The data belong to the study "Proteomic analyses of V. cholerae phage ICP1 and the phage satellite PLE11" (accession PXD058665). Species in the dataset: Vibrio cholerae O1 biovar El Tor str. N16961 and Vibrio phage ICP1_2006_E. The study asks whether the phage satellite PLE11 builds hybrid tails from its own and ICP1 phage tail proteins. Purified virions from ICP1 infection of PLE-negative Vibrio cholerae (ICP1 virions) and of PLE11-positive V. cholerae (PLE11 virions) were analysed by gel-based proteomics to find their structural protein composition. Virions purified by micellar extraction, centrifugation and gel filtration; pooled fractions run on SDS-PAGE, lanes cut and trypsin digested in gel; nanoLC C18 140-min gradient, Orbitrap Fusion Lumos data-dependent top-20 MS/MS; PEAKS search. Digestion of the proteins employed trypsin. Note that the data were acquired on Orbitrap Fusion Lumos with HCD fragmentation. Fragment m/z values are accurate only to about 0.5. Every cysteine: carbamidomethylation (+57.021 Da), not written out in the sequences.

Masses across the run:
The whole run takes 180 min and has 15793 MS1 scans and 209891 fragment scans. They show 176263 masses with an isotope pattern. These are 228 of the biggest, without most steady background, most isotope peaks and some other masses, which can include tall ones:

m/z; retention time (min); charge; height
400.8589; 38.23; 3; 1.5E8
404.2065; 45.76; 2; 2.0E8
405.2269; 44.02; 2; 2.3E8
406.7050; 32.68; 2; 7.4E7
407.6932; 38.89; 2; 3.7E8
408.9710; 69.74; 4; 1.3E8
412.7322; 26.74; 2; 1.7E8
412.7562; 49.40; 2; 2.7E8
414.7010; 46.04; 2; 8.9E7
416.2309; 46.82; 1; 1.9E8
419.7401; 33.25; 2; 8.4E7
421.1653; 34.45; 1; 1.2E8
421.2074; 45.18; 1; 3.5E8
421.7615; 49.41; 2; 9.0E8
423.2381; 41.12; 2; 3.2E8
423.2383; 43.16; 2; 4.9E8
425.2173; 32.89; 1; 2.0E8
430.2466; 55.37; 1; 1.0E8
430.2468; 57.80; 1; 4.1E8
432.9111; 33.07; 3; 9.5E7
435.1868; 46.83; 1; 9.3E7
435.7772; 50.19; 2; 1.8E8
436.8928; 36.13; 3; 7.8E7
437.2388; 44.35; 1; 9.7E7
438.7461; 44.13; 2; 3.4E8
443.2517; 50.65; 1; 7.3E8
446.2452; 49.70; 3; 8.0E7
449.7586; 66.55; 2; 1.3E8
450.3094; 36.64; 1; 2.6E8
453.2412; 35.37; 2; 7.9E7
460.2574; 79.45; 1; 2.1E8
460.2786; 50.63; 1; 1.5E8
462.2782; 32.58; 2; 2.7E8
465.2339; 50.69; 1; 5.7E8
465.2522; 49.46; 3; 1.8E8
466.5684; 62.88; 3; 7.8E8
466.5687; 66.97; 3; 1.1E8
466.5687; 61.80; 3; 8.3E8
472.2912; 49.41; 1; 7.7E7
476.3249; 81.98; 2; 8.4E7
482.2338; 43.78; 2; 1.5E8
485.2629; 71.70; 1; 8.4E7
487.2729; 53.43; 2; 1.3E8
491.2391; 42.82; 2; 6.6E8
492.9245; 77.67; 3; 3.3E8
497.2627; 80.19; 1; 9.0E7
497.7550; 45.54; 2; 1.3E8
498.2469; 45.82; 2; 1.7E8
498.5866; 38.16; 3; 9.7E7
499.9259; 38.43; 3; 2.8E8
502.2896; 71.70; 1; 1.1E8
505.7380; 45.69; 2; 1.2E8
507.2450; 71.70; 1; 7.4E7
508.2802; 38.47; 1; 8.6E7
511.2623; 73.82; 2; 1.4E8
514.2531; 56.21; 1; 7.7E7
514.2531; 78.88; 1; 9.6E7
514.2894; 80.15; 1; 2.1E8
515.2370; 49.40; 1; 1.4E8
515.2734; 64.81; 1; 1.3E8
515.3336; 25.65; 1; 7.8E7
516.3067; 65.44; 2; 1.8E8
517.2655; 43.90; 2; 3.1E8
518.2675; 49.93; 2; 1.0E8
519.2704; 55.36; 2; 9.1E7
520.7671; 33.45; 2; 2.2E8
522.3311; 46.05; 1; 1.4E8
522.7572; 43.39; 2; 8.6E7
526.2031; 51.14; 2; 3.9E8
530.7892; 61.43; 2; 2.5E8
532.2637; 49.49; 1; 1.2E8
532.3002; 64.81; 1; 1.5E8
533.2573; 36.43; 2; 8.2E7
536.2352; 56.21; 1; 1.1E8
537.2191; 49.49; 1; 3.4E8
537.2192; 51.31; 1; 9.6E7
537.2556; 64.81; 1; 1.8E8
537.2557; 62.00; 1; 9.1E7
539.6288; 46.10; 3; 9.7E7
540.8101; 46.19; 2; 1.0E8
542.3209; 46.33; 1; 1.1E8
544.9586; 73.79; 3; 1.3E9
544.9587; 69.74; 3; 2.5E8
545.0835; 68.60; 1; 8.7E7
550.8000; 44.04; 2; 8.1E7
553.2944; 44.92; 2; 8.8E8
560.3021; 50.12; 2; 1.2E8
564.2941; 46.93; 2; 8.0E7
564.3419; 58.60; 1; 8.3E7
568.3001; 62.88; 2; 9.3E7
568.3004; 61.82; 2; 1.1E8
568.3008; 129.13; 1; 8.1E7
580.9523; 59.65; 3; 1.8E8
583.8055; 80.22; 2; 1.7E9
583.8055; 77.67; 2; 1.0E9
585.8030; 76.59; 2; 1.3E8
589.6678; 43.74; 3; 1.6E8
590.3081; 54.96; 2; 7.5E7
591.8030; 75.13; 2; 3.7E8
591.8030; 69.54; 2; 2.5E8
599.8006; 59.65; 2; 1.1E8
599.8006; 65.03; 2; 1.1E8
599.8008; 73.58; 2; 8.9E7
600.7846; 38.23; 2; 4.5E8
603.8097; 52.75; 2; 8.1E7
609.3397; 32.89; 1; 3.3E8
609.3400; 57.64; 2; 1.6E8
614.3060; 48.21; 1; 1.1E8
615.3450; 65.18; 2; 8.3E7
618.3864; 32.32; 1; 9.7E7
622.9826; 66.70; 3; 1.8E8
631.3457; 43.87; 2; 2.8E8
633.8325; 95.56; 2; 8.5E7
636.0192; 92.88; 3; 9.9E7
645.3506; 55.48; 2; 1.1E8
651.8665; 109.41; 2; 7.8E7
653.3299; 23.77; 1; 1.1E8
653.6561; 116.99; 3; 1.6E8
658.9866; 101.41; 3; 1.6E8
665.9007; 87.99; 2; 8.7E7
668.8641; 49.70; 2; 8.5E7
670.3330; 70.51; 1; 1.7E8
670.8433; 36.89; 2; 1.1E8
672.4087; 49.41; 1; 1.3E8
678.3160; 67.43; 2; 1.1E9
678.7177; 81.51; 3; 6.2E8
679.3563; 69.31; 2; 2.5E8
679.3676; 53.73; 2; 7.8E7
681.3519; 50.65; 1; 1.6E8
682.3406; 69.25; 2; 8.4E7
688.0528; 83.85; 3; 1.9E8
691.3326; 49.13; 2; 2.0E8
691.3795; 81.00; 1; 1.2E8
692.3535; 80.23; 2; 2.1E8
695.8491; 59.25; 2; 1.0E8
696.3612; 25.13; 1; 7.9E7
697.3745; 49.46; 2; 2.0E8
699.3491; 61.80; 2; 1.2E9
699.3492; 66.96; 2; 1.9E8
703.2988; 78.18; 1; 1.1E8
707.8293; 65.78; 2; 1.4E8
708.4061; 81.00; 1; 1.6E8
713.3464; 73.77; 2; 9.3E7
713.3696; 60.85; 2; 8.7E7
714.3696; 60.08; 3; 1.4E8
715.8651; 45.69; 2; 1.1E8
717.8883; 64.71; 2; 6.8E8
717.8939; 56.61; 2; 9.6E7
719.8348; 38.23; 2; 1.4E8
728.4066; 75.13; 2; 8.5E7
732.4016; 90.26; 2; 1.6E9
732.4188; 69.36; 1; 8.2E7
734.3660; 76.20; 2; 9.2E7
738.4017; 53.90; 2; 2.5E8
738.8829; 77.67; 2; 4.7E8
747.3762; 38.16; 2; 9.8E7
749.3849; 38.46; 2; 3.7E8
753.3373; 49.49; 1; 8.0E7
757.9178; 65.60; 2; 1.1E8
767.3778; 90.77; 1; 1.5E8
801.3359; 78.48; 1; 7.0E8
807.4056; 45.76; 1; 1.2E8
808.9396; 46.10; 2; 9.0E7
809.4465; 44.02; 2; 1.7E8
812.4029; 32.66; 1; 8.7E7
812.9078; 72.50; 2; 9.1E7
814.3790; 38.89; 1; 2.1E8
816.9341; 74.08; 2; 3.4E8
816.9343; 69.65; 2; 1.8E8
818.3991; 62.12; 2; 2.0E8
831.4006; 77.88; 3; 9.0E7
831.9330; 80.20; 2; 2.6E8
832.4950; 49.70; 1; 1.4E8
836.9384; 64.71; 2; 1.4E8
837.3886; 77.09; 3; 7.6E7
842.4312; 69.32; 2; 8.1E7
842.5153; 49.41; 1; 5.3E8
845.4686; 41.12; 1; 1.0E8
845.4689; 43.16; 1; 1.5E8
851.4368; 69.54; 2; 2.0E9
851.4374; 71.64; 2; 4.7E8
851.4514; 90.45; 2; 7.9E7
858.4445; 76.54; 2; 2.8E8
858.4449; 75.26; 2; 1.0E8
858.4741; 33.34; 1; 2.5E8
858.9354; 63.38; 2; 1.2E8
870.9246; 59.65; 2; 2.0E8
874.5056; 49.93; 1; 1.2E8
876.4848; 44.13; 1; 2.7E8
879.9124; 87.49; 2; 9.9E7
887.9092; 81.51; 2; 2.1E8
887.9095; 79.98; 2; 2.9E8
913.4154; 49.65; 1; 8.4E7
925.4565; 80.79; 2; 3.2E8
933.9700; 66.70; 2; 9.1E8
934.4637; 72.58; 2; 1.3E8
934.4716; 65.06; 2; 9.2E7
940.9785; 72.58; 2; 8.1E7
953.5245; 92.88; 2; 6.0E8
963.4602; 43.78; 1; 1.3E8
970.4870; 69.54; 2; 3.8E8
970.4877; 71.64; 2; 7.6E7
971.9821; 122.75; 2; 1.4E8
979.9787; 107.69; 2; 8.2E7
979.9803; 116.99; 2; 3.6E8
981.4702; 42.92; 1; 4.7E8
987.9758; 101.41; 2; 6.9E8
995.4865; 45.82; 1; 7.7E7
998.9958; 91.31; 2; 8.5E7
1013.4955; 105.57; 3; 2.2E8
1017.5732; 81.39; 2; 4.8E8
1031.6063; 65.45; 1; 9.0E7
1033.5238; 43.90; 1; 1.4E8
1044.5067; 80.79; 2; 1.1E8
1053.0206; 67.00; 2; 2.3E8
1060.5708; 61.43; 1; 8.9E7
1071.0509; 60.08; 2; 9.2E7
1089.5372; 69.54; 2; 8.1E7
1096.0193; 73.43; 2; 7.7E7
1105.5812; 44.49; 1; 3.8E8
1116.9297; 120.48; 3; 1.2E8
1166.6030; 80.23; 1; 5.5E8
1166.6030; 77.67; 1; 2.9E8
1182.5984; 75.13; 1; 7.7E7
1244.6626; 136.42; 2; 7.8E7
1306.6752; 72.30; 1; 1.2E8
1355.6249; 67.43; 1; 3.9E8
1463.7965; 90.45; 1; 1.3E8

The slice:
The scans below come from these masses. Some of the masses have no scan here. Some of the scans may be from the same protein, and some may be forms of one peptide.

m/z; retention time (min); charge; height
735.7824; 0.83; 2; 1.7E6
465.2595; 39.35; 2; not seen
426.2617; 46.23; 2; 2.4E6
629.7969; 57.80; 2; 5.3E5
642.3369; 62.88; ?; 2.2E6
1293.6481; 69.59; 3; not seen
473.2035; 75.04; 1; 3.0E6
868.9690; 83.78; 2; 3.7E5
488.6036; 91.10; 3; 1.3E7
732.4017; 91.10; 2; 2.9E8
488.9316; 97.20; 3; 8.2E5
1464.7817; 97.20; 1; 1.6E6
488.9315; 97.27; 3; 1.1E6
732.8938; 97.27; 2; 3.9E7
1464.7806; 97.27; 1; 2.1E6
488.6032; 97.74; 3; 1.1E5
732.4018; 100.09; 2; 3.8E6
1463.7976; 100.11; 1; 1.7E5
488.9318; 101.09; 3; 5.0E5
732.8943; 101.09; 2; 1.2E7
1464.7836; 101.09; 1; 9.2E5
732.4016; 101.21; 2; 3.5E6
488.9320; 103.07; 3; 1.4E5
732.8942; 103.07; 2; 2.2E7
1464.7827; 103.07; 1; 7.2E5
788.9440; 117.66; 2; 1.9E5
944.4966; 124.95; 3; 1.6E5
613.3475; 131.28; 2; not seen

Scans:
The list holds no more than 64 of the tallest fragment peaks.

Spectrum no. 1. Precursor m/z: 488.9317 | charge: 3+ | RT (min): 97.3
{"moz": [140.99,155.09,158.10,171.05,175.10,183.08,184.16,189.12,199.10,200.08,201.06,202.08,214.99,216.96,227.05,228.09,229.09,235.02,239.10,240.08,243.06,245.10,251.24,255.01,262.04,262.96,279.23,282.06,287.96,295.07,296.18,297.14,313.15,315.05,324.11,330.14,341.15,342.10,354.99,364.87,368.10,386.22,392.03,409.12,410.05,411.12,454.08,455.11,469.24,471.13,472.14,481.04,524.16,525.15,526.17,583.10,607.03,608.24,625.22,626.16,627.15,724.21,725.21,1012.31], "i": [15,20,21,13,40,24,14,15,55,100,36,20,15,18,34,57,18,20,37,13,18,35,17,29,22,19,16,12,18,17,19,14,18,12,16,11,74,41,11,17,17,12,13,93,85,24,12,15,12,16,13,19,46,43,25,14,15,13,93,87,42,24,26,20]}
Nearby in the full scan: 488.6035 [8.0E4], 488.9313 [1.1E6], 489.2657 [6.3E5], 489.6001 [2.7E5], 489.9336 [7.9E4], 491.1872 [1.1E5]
Best candidate: NLLIQ[Deamidated]SAVTDFSR
Estimated confidence: 0.65
Other possibilities: N[Deamidated]LLIQSAVTDFSR (prob. 0.25)
The doubt is over which residue is modified.
Source protein: Uncharacterized protein ORF123 (ORF123, F1D1E6, Vibrio phage ICP1)
Interpreted peaks for the leading candidate:
175.10,y1
200.08,a2
228.09,b2
245.10,y2-NH3
262.04,y2
313.15,a3 or y5²⁺
324.11,b3-NH3
341.15,b3
409.12,y3
471.13,b9²⁺
524.16,y4
625.22,y5
724.21,y6

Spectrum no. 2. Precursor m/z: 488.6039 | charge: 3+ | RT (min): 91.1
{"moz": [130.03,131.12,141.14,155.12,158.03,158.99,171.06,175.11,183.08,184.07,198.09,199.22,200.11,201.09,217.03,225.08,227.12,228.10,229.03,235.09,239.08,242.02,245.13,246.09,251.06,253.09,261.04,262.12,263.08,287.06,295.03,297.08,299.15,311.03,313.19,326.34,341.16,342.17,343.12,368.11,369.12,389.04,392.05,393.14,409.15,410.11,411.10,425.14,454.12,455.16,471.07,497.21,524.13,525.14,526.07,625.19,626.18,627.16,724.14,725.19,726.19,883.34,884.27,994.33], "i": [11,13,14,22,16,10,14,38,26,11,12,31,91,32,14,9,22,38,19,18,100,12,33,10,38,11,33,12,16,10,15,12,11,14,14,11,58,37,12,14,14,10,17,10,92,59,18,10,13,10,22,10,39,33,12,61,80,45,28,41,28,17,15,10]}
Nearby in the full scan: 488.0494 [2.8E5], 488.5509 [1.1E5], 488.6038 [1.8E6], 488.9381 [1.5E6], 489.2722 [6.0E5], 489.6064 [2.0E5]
Best candidate: NLLIQSAVTDFSR
Estimated confidence: 0.99
Other possibilities: n/a
Source protein: Uncharacterized protein ORF123 (ORF123, F1D1E6, Vibrio phage ICP1)
Interpreted peaks:
158.03,y1-NH3
175.11,y1
200.11,a2
228.10,b2
262.12,y2
313.19,a3 or y5²⁺
326.34,b6-H2O²⁺
341.16,b3
409.15,y3
524.13,y4
625.19,y5

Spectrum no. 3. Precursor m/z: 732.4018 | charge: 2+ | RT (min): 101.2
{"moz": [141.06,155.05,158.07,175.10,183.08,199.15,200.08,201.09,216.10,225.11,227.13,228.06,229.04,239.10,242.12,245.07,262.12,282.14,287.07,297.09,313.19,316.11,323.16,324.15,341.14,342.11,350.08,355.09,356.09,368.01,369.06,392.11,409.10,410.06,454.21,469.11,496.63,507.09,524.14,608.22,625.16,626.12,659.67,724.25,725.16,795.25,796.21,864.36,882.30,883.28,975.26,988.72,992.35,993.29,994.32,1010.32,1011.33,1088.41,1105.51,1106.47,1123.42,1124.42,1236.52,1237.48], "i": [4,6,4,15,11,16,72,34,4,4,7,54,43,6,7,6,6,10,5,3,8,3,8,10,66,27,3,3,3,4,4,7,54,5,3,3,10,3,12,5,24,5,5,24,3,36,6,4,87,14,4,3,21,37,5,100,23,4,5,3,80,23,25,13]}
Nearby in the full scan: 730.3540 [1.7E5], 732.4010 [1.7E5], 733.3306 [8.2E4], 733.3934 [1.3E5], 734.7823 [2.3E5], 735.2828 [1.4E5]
Same neutral mass as scan 2, at another charge, but 10 min later. Recurring here: scan 2's b2, b3, y1, y2, y3, y4 and y5.
Best candidate: NLLIQSAVTDFSR
Estimated confidence: 0.99
Other possibilities: n/a
Source protein: Uncharacterized protein ORF123 (ORF123, F1D1E6, Vibrio phage ICP1)
Interpreted peaks:
158.07,y1-NH3
175.10,y1
200.08,a2
228.06,b2
245.07,y2-NH3
262.12,y2
313.19,a3
323.16,b3-H2O
324.15,b3-NH3
341.14,b3
392.11,y3-NH3
409.10,y3
410.06,y3 isotope
454.21,b4
496.63,y9-H2O²⁺
507.09,y4-NH3
524.14,y4
608.22,y5-NH3
625.16,y5
626.12,y5 isotope
724.25,y6
725.16,y6 isotope
795.25,y7
796.21,y7 isotope
864.36,y8-H2O
882.30,y8
883.28,y8 isotope
992.35,y9-H2O
1010.32,y9
1011.33,y9 isotope
1105.51,y10-H2O
1123.42,y10
1124.42,y10 isotope
1236.52,y11
1237.48,y11 isotope

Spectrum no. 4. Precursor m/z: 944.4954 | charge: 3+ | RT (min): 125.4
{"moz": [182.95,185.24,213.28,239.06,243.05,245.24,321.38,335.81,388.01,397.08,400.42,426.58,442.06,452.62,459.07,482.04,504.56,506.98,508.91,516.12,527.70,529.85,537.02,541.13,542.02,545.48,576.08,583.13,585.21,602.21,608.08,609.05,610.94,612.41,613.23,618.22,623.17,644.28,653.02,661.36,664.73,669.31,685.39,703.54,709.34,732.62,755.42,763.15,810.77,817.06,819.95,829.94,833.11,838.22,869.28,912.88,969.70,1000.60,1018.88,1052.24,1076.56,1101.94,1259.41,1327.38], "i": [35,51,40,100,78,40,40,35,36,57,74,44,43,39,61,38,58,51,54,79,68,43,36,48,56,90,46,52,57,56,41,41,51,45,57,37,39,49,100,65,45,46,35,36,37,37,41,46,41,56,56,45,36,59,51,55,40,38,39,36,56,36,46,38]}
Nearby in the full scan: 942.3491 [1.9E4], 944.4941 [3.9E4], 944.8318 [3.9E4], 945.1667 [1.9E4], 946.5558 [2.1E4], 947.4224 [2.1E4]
Best candidate: no reliable match

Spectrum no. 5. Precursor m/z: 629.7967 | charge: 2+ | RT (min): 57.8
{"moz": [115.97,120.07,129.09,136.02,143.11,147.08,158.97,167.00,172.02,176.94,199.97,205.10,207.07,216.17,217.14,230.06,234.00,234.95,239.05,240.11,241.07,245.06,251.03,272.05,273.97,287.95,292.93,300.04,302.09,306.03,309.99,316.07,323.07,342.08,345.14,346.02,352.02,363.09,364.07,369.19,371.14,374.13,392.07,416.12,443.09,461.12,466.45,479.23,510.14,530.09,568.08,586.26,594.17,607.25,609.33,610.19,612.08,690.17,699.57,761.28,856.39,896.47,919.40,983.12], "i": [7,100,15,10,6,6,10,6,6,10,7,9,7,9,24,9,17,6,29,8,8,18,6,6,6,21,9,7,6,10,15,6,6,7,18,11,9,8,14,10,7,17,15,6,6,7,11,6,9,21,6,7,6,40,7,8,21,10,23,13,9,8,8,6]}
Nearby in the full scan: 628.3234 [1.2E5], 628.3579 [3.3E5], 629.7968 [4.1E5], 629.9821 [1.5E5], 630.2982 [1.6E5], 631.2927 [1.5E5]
Best candidate: AGFSAAM[Oxidation]PFESK
Estimated confidence: 0.99
Other possibilities: n/a
Source protein: Aminopeptidase (VC_A0813, Q9KLD3, Vibrio cholerae)
Interpreted peaks:
120.07,immonium F
129.09,b2 or y1-H2O
147.08,y1
216.17,y2-H2O
217.14,y2-NH3
234.00,y2
345.14,b4-H2O or y3-H2O
416.12,b5-H2O
510.14,y4
607.25,y5
896.47,y8 or b9

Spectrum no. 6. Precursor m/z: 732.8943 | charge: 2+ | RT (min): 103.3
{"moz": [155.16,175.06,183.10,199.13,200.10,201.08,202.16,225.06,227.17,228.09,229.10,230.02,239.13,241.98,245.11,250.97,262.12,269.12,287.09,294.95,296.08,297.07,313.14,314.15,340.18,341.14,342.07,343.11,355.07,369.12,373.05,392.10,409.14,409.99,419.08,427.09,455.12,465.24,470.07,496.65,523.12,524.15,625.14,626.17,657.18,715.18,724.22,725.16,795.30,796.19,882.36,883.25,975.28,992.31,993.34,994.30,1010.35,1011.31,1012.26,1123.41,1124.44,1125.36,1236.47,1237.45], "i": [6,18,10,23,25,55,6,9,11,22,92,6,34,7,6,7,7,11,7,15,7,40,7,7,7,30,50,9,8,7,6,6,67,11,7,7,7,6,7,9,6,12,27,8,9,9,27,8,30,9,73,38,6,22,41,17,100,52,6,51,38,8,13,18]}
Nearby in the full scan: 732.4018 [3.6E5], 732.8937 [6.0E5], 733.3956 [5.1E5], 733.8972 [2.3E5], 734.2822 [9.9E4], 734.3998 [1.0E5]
Compared with scan 2, the neutral mass is about 0.98 Da heavier. Shared peaks include scan 2's y1, y2, y3, y4 and y5.
Best candidate: N[Deamidated]LLIQSAVTDFSR
Estimated confidence: 0.85
Other possibilities: something else (prob. 0.15)
Source protein: Uncharacterized protein ORF123 (ORF123, F1D1E6, Vibrio phage ICP1)
Interpreted peaks:
175.06,y1
201.08,a2
229.10,b2
245.11,y2-NH3
262.12,y2
342.07,b3
392.10,y3-NH3
409.14,y3
409.99,y3 isotope
427.09,a4
455.12,b4
496.65,y9-H2O²⁺
524.15,y4
625.14,y5
626.17,y5 isotope
724.22,y6
725.16,y6 isotope
795.30,y7
796.19,y7 isotope
882.36,y8
883.25,y8 isotope
992.31,y9-H2O
993.34,y9-NH3
994.30,y9-NH3 isotope
1010.35,y9
1011.31,y9 isotope
1123.41,y10
1124.44,y10 isotope
1236.47,y11

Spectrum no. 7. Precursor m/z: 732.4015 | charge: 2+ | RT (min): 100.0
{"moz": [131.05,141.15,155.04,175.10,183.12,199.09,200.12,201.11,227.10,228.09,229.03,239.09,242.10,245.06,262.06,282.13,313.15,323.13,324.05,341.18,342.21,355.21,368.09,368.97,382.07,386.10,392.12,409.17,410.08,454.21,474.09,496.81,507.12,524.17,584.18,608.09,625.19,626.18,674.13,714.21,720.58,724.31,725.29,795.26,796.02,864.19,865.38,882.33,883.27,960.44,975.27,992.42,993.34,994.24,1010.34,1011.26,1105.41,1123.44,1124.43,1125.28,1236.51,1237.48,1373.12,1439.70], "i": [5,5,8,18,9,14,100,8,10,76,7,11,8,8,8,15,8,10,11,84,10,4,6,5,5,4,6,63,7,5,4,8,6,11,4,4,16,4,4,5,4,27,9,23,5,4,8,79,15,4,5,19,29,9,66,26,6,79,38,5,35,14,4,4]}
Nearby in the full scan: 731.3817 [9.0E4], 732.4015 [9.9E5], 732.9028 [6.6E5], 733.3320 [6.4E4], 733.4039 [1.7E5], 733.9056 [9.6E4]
Same precursor as scan 3. Recurring here: scan 3's y4, y5, y6, y7, y8, y9, y10 and y11.
Best candidate: NLLIQSAVTDFSR
Estimated confidence: 0.99
Other possibilities: n/a
Source protein: Uncharacterized protein ORF123 (ORF123, F1D1E6, Vibrio phage ICP1)
Interpreted peaks:
175.10,y1
200.12,a2
228.09,b2
245.06,y2-NH3
262.06,y2
313.15,a3
323.13,b3-H2O
324.05,b3-NH3
341.18,b3
392.12,y3-NH3
409.17,y3
410.08,y3 isotope
454.21,b4
496.81,y9-H2O²⁺
507.12,y4-NH3
524.17,y4
608.09,y5-NH3
625.19,y5
626.18,y5 isotope
724.31,y6
725.29,y6 isotope
795.26,y7
865.38,y8-NH3
882.33,y8
883.27,y8 isotope
992.42,y9-H2O
993.34,y9-NH3
994.24,y9-NH3 isotope
1010.34,y9
1011.26,y9 isotope
1105.41,y10-H2O
1123.44,y10
1124.43,y10 isotope
1236.51,y11
1237.48,y11 isotope

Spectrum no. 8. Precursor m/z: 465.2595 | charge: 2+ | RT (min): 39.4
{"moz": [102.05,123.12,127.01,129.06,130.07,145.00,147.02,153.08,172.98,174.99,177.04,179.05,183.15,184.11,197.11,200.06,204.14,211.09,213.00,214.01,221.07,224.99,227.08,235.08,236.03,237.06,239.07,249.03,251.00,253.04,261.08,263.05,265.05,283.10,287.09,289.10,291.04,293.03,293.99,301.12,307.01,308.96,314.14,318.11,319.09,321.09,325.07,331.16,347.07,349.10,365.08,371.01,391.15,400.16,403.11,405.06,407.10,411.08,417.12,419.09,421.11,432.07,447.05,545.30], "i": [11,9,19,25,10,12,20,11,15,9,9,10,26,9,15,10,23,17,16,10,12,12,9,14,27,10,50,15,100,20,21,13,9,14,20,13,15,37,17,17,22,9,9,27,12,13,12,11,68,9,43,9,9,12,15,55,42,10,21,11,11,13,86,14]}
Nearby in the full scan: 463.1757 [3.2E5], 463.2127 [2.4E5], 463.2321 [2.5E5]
Best candidate: DGNLIVNGK
Estimated confidence: 0.90
Other possibilities: n/a
Source protein: Glyceraldehyde-3-phosphate dehydrogenase (VC_2000, Q9KQJ8, Vibrio cholerae)
Interpreted peaks:
129.06,y1-H2O
145.00,a2
147.02,y1
172.98,b2
204.14,y2
287.09,b3
301.12,y3-NH3
318.11,y3
400.16,b4
417.12,y4

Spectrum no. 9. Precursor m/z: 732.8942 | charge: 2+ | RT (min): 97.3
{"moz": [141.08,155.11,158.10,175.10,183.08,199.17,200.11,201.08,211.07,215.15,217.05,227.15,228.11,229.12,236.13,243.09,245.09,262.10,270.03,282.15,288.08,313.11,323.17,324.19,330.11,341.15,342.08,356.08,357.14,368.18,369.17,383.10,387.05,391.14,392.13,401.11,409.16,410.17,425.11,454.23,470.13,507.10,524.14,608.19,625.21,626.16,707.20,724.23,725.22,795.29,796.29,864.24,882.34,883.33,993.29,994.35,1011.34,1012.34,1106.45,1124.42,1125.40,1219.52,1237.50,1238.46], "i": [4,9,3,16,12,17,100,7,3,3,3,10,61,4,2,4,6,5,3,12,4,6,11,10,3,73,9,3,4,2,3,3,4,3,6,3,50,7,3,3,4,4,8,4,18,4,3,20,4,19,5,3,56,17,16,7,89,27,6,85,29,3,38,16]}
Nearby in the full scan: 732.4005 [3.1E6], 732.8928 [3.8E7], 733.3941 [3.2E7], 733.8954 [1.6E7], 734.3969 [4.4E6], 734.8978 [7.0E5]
Same precursor as scan 6, but 6 min earlier. A modification may sit on another residue here, which would move the fragments between the two sites. Recurring here: scan 6's y1, y2, y3, y4, y5, y7 and y8.
Best candidate: NLLIQ[Deamidated]SAVTDFSR
Estimated confidence: 0.99
Other possibilities: n/a
Source protein: Uncharacterized protein ORF123 (ORF123, F1D1E6, Vibrio phage ICP1)
Interpreted peaks:
158.10,y1-NH3
175.10,y1
200.11,a2
211.07,b2-NH3
228.11,b2
245.09,y2-NH3
262.10,y2
313.11,a3
323.17,b3-H2O
341.15,b3
391.14,y3-H2O
392.13,y3-NH3
409.16,y3
410.17,y3 isotope
454.23,b4
507.10,y4-NH3
524.14,y4
608.19,y5-NH3
625.21,y5
626.16,y5 isotope
707.20,y6-NH3
795.29,y7
796.29,y7 isotope
864.24,y8-H2O
882.34,y8
883.33,y8 isotope
993.29,y9-H2O
1011.34,y9
1012.34,y9 isotope
1106.45,y10-H2O
1124.42,y10
1125.40,y10 isotope
1219.52,y11-H2O
1237.50,y11
1238.46,y11 isotope

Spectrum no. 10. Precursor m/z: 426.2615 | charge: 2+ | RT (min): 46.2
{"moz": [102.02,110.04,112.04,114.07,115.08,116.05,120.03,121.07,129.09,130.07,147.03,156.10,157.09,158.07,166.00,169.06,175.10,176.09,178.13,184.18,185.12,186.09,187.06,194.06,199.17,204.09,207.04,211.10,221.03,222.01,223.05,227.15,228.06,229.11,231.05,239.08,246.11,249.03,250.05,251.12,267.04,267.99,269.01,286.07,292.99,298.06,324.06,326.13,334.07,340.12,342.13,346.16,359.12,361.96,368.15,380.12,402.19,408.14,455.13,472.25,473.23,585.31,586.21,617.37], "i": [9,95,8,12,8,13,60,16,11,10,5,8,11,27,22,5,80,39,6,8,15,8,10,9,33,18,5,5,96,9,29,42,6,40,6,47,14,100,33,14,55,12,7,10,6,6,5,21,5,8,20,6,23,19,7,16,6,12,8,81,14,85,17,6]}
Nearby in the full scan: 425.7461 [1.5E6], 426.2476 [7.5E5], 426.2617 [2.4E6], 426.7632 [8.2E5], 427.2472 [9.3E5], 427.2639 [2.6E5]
Best candidate: EHLLALR
Estimated confidence: 0.98
Other possibilities: n/a
Source protein: DNA recombination protein RmuC homolog (rmuC, Q9KVQ7, Vibrio cholerae)
Interpreted peaks:
102.02,a1
110.04,immonium H
157.09,y1-H2O
158.07,y1-NH3
175.10,y1
239.08,a2
249.03,b2-H2O
267.04,b2
342.13,y3-NH3
359.12,y3
380.12,b3
472.25,y4
473.23,y4 isotope
585.31,y5
586.21,y5 isotope

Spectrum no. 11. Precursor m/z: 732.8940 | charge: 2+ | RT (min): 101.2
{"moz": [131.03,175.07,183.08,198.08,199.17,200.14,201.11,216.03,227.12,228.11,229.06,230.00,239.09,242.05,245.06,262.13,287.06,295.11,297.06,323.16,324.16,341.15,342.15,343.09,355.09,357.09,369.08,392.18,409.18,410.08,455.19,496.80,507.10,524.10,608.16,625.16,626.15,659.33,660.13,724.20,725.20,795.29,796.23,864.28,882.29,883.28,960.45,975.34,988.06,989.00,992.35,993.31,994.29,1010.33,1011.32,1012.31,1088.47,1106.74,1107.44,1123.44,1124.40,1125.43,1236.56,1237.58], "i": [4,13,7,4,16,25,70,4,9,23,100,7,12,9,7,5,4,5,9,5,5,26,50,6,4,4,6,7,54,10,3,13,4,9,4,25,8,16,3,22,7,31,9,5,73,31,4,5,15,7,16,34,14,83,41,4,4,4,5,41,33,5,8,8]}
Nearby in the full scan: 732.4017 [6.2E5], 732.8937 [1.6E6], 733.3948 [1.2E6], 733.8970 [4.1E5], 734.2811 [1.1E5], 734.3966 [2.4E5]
Same precursor as scan 9, but 4 min later. A modification may sit on another residue here, which would move the fragments between the two sites. Shared peaks include scan 9's y1, y2, y3, y4, y5, y7 and y8.
Best candidate: N[Deamidated]LLIQSAVTDFSR
Estimated confidence: 0.85
Other possibilities: NLLIQ[Deamidated]SAVTDFSR (prob. 0.05)
The doubt is over which residue is modified.
Source protein: Uncharacterized protein ORF123 (ORF123, F1D1E6, Vibrio phage ICP1)
Interpreted peaks for the leading candidate:
175.07,y1
201.11,a2
229.06,b2
245.06,y2-NH3
262.13,y2
324.16,b3-H2O
342.15,b3
392.18,y3-NH3
409.18,y3
410.08,y3 isotope
455.19,b4
496.80,y9-H2O²⁺
507.10,y4-NH3
524.10,y4
608.16,y5-NH3
625.16,y5
626.15,y5 isotope
795.29,y7
796.23,y7 isotope
864.28,y8-H2O
882.29,y8
883.28,y8 isotope
992.35,y9-H2O
993.31,y9-NH3
994.29,y9-NH3 isotope
1010.33,y9
1011.32,y9 isotope
1123.44,y10
1124.40,y10 isotope
1236.56,y11

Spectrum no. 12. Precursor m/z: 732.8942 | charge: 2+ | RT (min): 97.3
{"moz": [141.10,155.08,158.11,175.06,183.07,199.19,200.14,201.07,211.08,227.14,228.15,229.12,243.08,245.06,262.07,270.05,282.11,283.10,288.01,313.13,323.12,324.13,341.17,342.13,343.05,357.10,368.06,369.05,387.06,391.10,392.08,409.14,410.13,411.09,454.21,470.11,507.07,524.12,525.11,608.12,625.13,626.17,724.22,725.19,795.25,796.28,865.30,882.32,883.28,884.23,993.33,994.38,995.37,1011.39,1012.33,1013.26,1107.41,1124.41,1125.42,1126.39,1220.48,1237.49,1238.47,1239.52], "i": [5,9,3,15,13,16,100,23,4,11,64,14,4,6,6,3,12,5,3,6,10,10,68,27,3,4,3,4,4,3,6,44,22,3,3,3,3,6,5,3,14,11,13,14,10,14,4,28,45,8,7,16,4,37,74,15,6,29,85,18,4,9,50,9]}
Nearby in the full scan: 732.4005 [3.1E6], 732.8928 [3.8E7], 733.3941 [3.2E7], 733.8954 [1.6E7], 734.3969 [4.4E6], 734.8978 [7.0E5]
Same precursor as scan 9 and at about the same time. Shared peaks include scan 9's y3, y4, y5, y7, y8, y9, y10 and y11.
Best candidate: NLLIQ[Deamidated]SAVTDFSR
Estimated confidence: 0.50
Other possibilities: something else (prob. 0.50)
Source protein: Uncharacterized protein ORF123 (ORF123, F1D1E6, Vibrio phage ICP1), if the peptide is right
Interpreted peaks:
158.11,y1-NH3
175.06,y1
200.14,a2
211.08,b2-NH3
228.15,b2
245.06,y2-NH3
262.07,y2
313.13,a3
323.12,b3-H2O
324.13,b3-NH3
341.17,b3
391.10,y3-H2O
392.08,y3-NH3
409.14,y3
454.21,b4
507.07,y4-NH3
524.12,y4
608.12,y5-NH3
625.13,y5
795.25,y7
865.30,y8-NH3
882.32,y8
993.33,y9-H2O
994.38,y9-NH3
995.37,y9-NH3 isotope
1011.39,y9
1107.41,y10-NH3
1124.41,y10
1220.48,y11-NH3
1237.49,y11

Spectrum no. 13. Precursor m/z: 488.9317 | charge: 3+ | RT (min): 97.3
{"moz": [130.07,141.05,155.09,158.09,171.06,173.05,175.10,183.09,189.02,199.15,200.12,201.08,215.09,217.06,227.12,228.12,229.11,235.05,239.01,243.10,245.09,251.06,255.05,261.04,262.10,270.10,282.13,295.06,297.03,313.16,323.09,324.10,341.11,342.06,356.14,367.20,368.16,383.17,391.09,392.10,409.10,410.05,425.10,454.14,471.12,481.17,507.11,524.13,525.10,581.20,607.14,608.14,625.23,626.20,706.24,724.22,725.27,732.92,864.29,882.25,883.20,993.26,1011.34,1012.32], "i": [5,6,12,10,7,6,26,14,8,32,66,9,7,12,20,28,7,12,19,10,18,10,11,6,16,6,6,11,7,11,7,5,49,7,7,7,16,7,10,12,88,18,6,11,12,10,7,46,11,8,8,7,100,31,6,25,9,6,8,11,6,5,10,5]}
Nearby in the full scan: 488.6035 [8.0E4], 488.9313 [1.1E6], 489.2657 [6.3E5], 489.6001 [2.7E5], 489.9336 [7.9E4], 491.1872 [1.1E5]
Same neutral mass as scan 11, at another charge, but 4 min earlier. A modification may sit on another residue here, which would move the fragments between the two sites. The peaks in common include that scan's y1, y2, y3, y4, y5 and y8.
Best candidate: NLLIQ[Deamidated]SAVTDFSR
Estimated confidence: 0.90
Other possibilities: n/a
Source protein: Uncharacterized protein ORF123 (ORF123, F1D1E6, Vibrio phage ICP1)
Interpreted peaks:
175.10,y1
200.12,a2
228.12,b2
245.09,y2-NH3
262.10,y2
313.16,a3 or y5²⁺
323.09,b3-H2O
341.11,b3
391.09,y3-H2O
392.10,y3-NH3
409.10,y3
410.05,y3 isotope
454.14,b4
471.12,b9²⁺
507.11,y4-NH3
524.13,y4
525.10,y4 isotope
607.14,y5-H2O
625.23,y5
626.20,y5 isotope
706.24,y6-H2O
724.22,y6
725.27,y6 isotope
864.29,y8-H2O
882.25,y8
883.20,y8 isotope
1011.34,y9
1012.32,y9 isotope

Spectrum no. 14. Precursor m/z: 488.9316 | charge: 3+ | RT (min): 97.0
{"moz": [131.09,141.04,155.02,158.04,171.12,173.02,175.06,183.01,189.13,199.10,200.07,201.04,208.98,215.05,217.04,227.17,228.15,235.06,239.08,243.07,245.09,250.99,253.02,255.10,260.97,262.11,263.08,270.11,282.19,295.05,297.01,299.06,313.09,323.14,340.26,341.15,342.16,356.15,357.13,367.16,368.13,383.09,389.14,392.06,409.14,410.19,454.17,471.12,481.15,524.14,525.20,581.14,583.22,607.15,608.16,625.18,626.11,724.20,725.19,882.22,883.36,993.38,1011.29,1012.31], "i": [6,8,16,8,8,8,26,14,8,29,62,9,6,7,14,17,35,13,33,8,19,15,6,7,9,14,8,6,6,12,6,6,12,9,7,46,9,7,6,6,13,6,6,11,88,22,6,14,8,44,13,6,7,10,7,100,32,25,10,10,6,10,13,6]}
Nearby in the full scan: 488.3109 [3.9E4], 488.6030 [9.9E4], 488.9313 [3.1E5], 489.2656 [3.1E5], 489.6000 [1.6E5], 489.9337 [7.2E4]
The same precursor as scan 13 and at about the same time. The peaks in common include scan 13's y1, y2, y3, y4, y5, y6, y8 and y9.
Best candidate: NLLIQ[Deamidated]SAVTDFSR
Estimated confidence: 0.95
Other possibilities: n/a
Source protein: Uncharacterized protein ORF123 (ORF123, F1D1E6, Vibrio phage ICP1)
Interpreted peaks:
158.04,y1-NH3
175.06,y1
200.07,a2
228.15,b2
245.09,y2-NH3
262.11,y2
313.09,y5²⁺ or a3
323.14,b3-H2O
341.15,b3
389.14,y7-H2O²⁺
392.06,y3-NH3
409.14,y3
410.19,y3 isotope
454.17,b4
471.12,b9²⁺
524.14,y4
525.20,y4 isotope
583.22,b5
607.15,y5-H2O
625.18,y5
626.11,y5 isotope
724.20,y6
725.19,y6 isotope
882.22,y8
883.36,y8 isotope
993.38,y9-H2O
1011.29,y9
1012.31,y9 isotope

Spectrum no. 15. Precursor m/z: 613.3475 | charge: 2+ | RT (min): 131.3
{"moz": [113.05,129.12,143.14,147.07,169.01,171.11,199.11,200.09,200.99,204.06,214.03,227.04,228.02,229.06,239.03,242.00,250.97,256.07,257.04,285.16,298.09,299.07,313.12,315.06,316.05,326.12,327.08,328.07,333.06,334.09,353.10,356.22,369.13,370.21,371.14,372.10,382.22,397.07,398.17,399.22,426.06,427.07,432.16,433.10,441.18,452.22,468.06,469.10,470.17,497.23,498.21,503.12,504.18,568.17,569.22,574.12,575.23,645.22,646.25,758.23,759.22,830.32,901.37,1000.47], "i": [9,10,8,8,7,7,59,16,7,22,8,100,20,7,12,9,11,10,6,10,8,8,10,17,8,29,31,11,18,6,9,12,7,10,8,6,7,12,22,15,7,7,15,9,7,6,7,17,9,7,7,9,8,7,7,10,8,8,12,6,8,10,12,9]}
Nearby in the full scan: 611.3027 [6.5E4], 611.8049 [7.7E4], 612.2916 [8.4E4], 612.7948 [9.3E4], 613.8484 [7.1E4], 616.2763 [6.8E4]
Best candidate: PEVAALAAAVEGK
Estimated confidence: 0.99
Other possibilities: n/a
Source protein: Uncharacterized protein ORF123 (ORF123, F1D1E6, Vibrio phage ICP1)
Interpreted peaks:
129.12,y1-H2O
147.07,y1
199.11,a2
204.06,y2
227.04,b2
298.09,a3
315.06,y3-H2O
326.12,b3
333.06,y3
369.13,a4
397.07,b4
432.16,y4
468.06,b5
503.12,y5
574.12,y6
645.22,y7
758.23,y8

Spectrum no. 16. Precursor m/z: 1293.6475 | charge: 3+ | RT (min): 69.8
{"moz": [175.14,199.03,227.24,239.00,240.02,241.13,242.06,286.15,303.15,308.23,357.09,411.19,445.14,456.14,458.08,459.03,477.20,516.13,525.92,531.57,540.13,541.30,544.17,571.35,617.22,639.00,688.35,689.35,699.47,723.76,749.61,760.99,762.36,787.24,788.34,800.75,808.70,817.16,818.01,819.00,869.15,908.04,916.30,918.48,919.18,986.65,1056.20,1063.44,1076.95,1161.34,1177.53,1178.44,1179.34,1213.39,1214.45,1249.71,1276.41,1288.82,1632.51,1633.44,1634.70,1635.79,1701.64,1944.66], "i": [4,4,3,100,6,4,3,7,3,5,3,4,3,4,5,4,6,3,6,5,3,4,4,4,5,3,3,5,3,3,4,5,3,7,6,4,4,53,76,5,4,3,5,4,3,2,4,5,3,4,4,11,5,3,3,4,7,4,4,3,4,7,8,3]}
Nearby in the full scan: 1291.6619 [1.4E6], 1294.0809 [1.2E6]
Best candidate: SGFNENLNSNKESIANQDTVQPITLDMVSINSNKR picked at isotope +1
Estimated confidence: 0.45
Other possibilities: something else (prob. 0.55)
Source protein: Ig domain protein, group 2 domain protein (ERS013201_03044, A0A655Z4D5, Vibrio cholerae), if the peptide is right
Interpreted peaks:
175.14,y1
286.15,y2-NH3
303.15,y2
639.00,y11²⁺
689.35,y12²⁺
762.36,b7
818.01,y7
819.00,y7 isotope
908.04,y16²⁺
1177.53,a11
1701.64,b16-H2O

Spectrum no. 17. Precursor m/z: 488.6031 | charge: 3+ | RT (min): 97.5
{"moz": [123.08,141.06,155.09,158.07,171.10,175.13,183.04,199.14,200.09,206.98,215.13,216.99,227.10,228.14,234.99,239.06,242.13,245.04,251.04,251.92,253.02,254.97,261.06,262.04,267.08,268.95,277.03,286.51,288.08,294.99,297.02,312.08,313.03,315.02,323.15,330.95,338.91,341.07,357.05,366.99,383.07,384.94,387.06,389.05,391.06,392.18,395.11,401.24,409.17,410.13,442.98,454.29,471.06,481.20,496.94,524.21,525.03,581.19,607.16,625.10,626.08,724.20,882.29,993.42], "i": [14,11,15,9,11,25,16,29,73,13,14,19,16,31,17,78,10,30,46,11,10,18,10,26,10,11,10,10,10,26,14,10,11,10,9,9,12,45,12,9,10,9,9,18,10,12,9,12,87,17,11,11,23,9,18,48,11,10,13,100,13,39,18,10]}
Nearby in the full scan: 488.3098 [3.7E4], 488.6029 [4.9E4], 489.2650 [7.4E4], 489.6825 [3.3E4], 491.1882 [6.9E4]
Same neutral mass as scan 7, in a different charge state, but 2 min earlier. Shared peaks include scan 7's b4, y1, y2, y3, y4, y5, y6 and y8.
Best candidate: NLLIQSAVTDFSR
Estimated confidence: 0.99
Other possibilities: n/a
Source protein: Uncharacterized protein ORF123 (ORF123, F1D1E6, Vibrio phage ICP1)
Interpreted peaks:
175.13,y1
200.09,a2
228.14,b2
245.04,y2-NH3
262.04,y2
313.03,a3 or y5²⁺
323.15,b3-H2O
341.07,b3
391.06,y3-H2O
409.17,y3
410.13,y3 isotope
454.29,b4
524.21,y4
525.03,y4 isotope
607.16,y5-H2O
625.10,y5
626.08,y5 isotope
724.20,y6
882.29,y8

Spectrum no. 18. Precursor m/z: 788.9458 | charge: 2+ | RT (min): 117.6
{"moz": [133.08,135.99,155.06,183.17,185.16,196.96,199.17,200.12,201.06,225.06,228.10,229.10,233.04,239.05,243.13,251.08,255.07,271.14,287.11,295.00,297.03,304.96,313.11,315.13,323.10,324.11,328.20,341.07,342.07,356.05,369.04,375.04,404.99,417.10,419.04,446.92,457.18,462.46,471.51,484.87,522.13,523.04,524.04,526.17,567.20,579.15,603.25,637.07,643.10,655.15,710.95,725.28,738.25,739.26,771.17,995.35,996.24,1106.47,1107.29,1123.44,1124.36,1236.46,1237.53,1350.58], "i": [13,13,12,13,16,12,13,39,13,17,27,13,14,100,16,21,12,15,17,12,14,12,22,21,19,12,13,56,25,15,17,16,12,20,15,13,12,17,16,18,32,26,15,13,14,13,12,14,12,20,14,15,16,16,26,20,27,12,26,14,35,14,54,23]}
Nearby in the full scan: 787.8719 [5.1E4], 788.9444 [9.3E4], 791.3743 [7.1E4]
Compared with scan 2, this peptide measures about 113.09 Da heavier. The peaks in common include that scan's b2 and b3. Moved by the same mass: scan 2's y2 to 375.04 (y3 here), y3 to 522.13 (y4 here), y4 to 637.07 (y5 here), y5 to 738.25 (y6 here).
Best candidate: NLLIQSAVTDFSRL
Estimated confidence: 0.99
Other possibilities: n/a
Source protein: Uncharacterized protein ORF123 (ORF123, F1D1E6, Vibrio phage ICP1)
Interpreted peaks:
200.12,a2
228.10,b2
271.14,y2-NH3
313.11,a3
323.10,b3-H2O
341.07,b3
375.04,y3
522.13,y4
637.07,y5
738.25,y6
995.35,y9
1106.47,y10-NH3
1123.44,y10
1236.46,y11

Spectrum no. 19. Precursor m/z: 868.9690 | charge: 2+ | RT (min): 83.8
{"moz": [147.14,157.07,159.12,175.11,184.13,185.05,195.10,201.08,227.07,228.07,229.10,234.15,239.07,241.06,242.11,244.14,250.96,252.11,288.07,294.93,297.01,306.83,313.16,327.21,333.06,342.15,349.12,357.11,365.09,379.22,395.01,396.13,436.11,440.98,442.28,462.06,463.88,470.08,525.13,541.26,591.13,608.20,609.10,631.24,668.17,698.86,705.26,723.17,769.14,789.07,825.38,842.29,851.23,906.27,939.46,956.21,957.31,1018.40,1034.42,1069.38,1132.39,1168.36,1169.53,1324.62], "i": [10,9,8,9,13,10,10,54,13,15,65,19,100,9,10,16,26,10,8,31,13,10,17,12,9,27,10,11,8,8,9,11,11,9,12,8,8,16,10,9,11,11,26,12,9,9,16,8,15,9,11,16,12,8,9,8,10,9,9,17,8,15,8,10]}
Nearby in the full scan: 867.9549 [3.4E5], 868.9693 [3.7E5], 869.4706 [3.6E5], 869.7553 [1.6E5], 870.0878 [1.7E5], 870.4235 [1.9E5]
Best candidate: DLLAGVVLNHNELDSK
Estimated confidence: 0.99
Other possibilities: n/a
Source protein: Transcription antitermination protein NusB (nusB, Q9KPU5, Vibrio cholerae)
Interpreted peaks:
147.14,y1
201.08,a2
229.10,b2
234.15,y2
342.15,b3
349.12,y3
395.01,b4-H2O
442.28,a5
462.06,y4
470.08,b5
541.26,a6
591.13,y5
668.17,b7
705.26,y6
825.38,y7-NH3
842.29,y7
956.21,y8
1069.38,y9
1168.36,y10
1169.53,y10 isotope
1324.62,y12

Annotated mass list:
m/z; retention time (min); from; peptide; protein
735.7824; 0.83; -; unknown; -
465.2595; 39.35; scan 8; DGNLIVNGK; Glyceraldehyde-3-phosphate dehydrogenase (Q9KQJ8)
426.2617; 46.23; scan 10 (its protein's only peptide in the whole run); EHLLALR; rmuC (rests on one peptide)
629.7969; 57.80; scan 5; AGFSAAM[Oxidation]PFESK; Aminopeptidase (Q9KLD3)
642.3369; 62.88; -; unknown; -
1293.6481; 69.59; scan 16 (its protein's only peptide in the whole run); SGFNENLNSNKESIANQDTVQPITLDMVSINSNKR picked at isotope +1 (only a guess); Ig domain protein, group 2 domain protein (A0A655Z4D5), if the peptide is right (rests on one peptide)
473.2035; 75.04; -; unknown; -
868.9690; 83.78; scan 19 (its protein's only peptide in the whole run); DLLAGVVLNHNELDSK; nusB (rests on one peptide)
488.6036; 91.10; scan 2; NLLIQSAVTDFSR; ORF123
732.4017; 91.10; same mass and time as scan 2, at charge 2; NLLIQSAVTDFSR; ORF123
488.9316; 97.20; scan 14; NLLIQ[Deamidated]SAVTDFSR; ORF123
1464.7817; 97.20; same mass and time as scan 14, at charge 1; NLLIQ[Deamidated]SAVTDFSR; ORF123
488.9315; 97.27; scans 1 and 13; NLLIQ[Deamidated]SAVTDFSR; ORF123
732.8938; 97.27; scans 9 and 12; NLLIQ[Deamidated]SAVTDFSR; ORF123
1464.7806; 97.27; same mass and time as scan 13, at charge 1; NLLIQ[Deamidated]SAVTDFSR; ORF123
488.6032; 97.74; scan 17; NLLIQSAVTDFSR; ORF123
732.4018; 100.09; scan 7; NLLIQSAVTDFSR; ORF123
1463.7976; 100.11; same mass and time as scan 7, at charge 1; NLLIQSAVTDFSR; ORF123
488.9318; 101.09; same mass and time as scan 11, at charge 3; N[Deamidated]LLIQSAVTDFSR (site uncertain); ORF123
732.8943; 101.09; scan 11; N[Deamidated]LLIQSAVTDFSR (site uncertain); ORF123
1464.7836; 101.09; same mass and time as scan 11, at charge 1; N[Deamidated]LLIQSAVTDFSR (site uncertain); ORF123
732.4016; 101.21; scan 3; NLLIQSAVTDFSR; ORF123
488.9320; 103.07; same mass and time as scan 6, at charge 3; N[Deamidated]LLIQSAVTDFSR; ORF123
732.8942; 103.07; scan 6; N[Deamidated]LLIQSAVTDFSR; ORF123
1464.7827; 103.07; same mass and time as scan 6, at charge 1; N[Deamidated]LLIQSAVTDFSR; ORF123
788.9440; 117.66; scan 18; NLLIQSAVTDFSRL; ORF123
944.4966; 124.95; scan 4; unknown; -
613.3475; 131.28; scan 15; PEVAALAAAVEGK; ORF123

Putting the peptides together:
- Scans 1, 2, 3, 6, 7, 9, 11, 13, 14, 15, 17 and 18: 3 peptides of Uncharacterized protein ORF123 (ORF123, F1D1E6, Vibrio phage ICP1). These scans cover residues 100-126 of its 127 residues. Scan 12 may belong here too.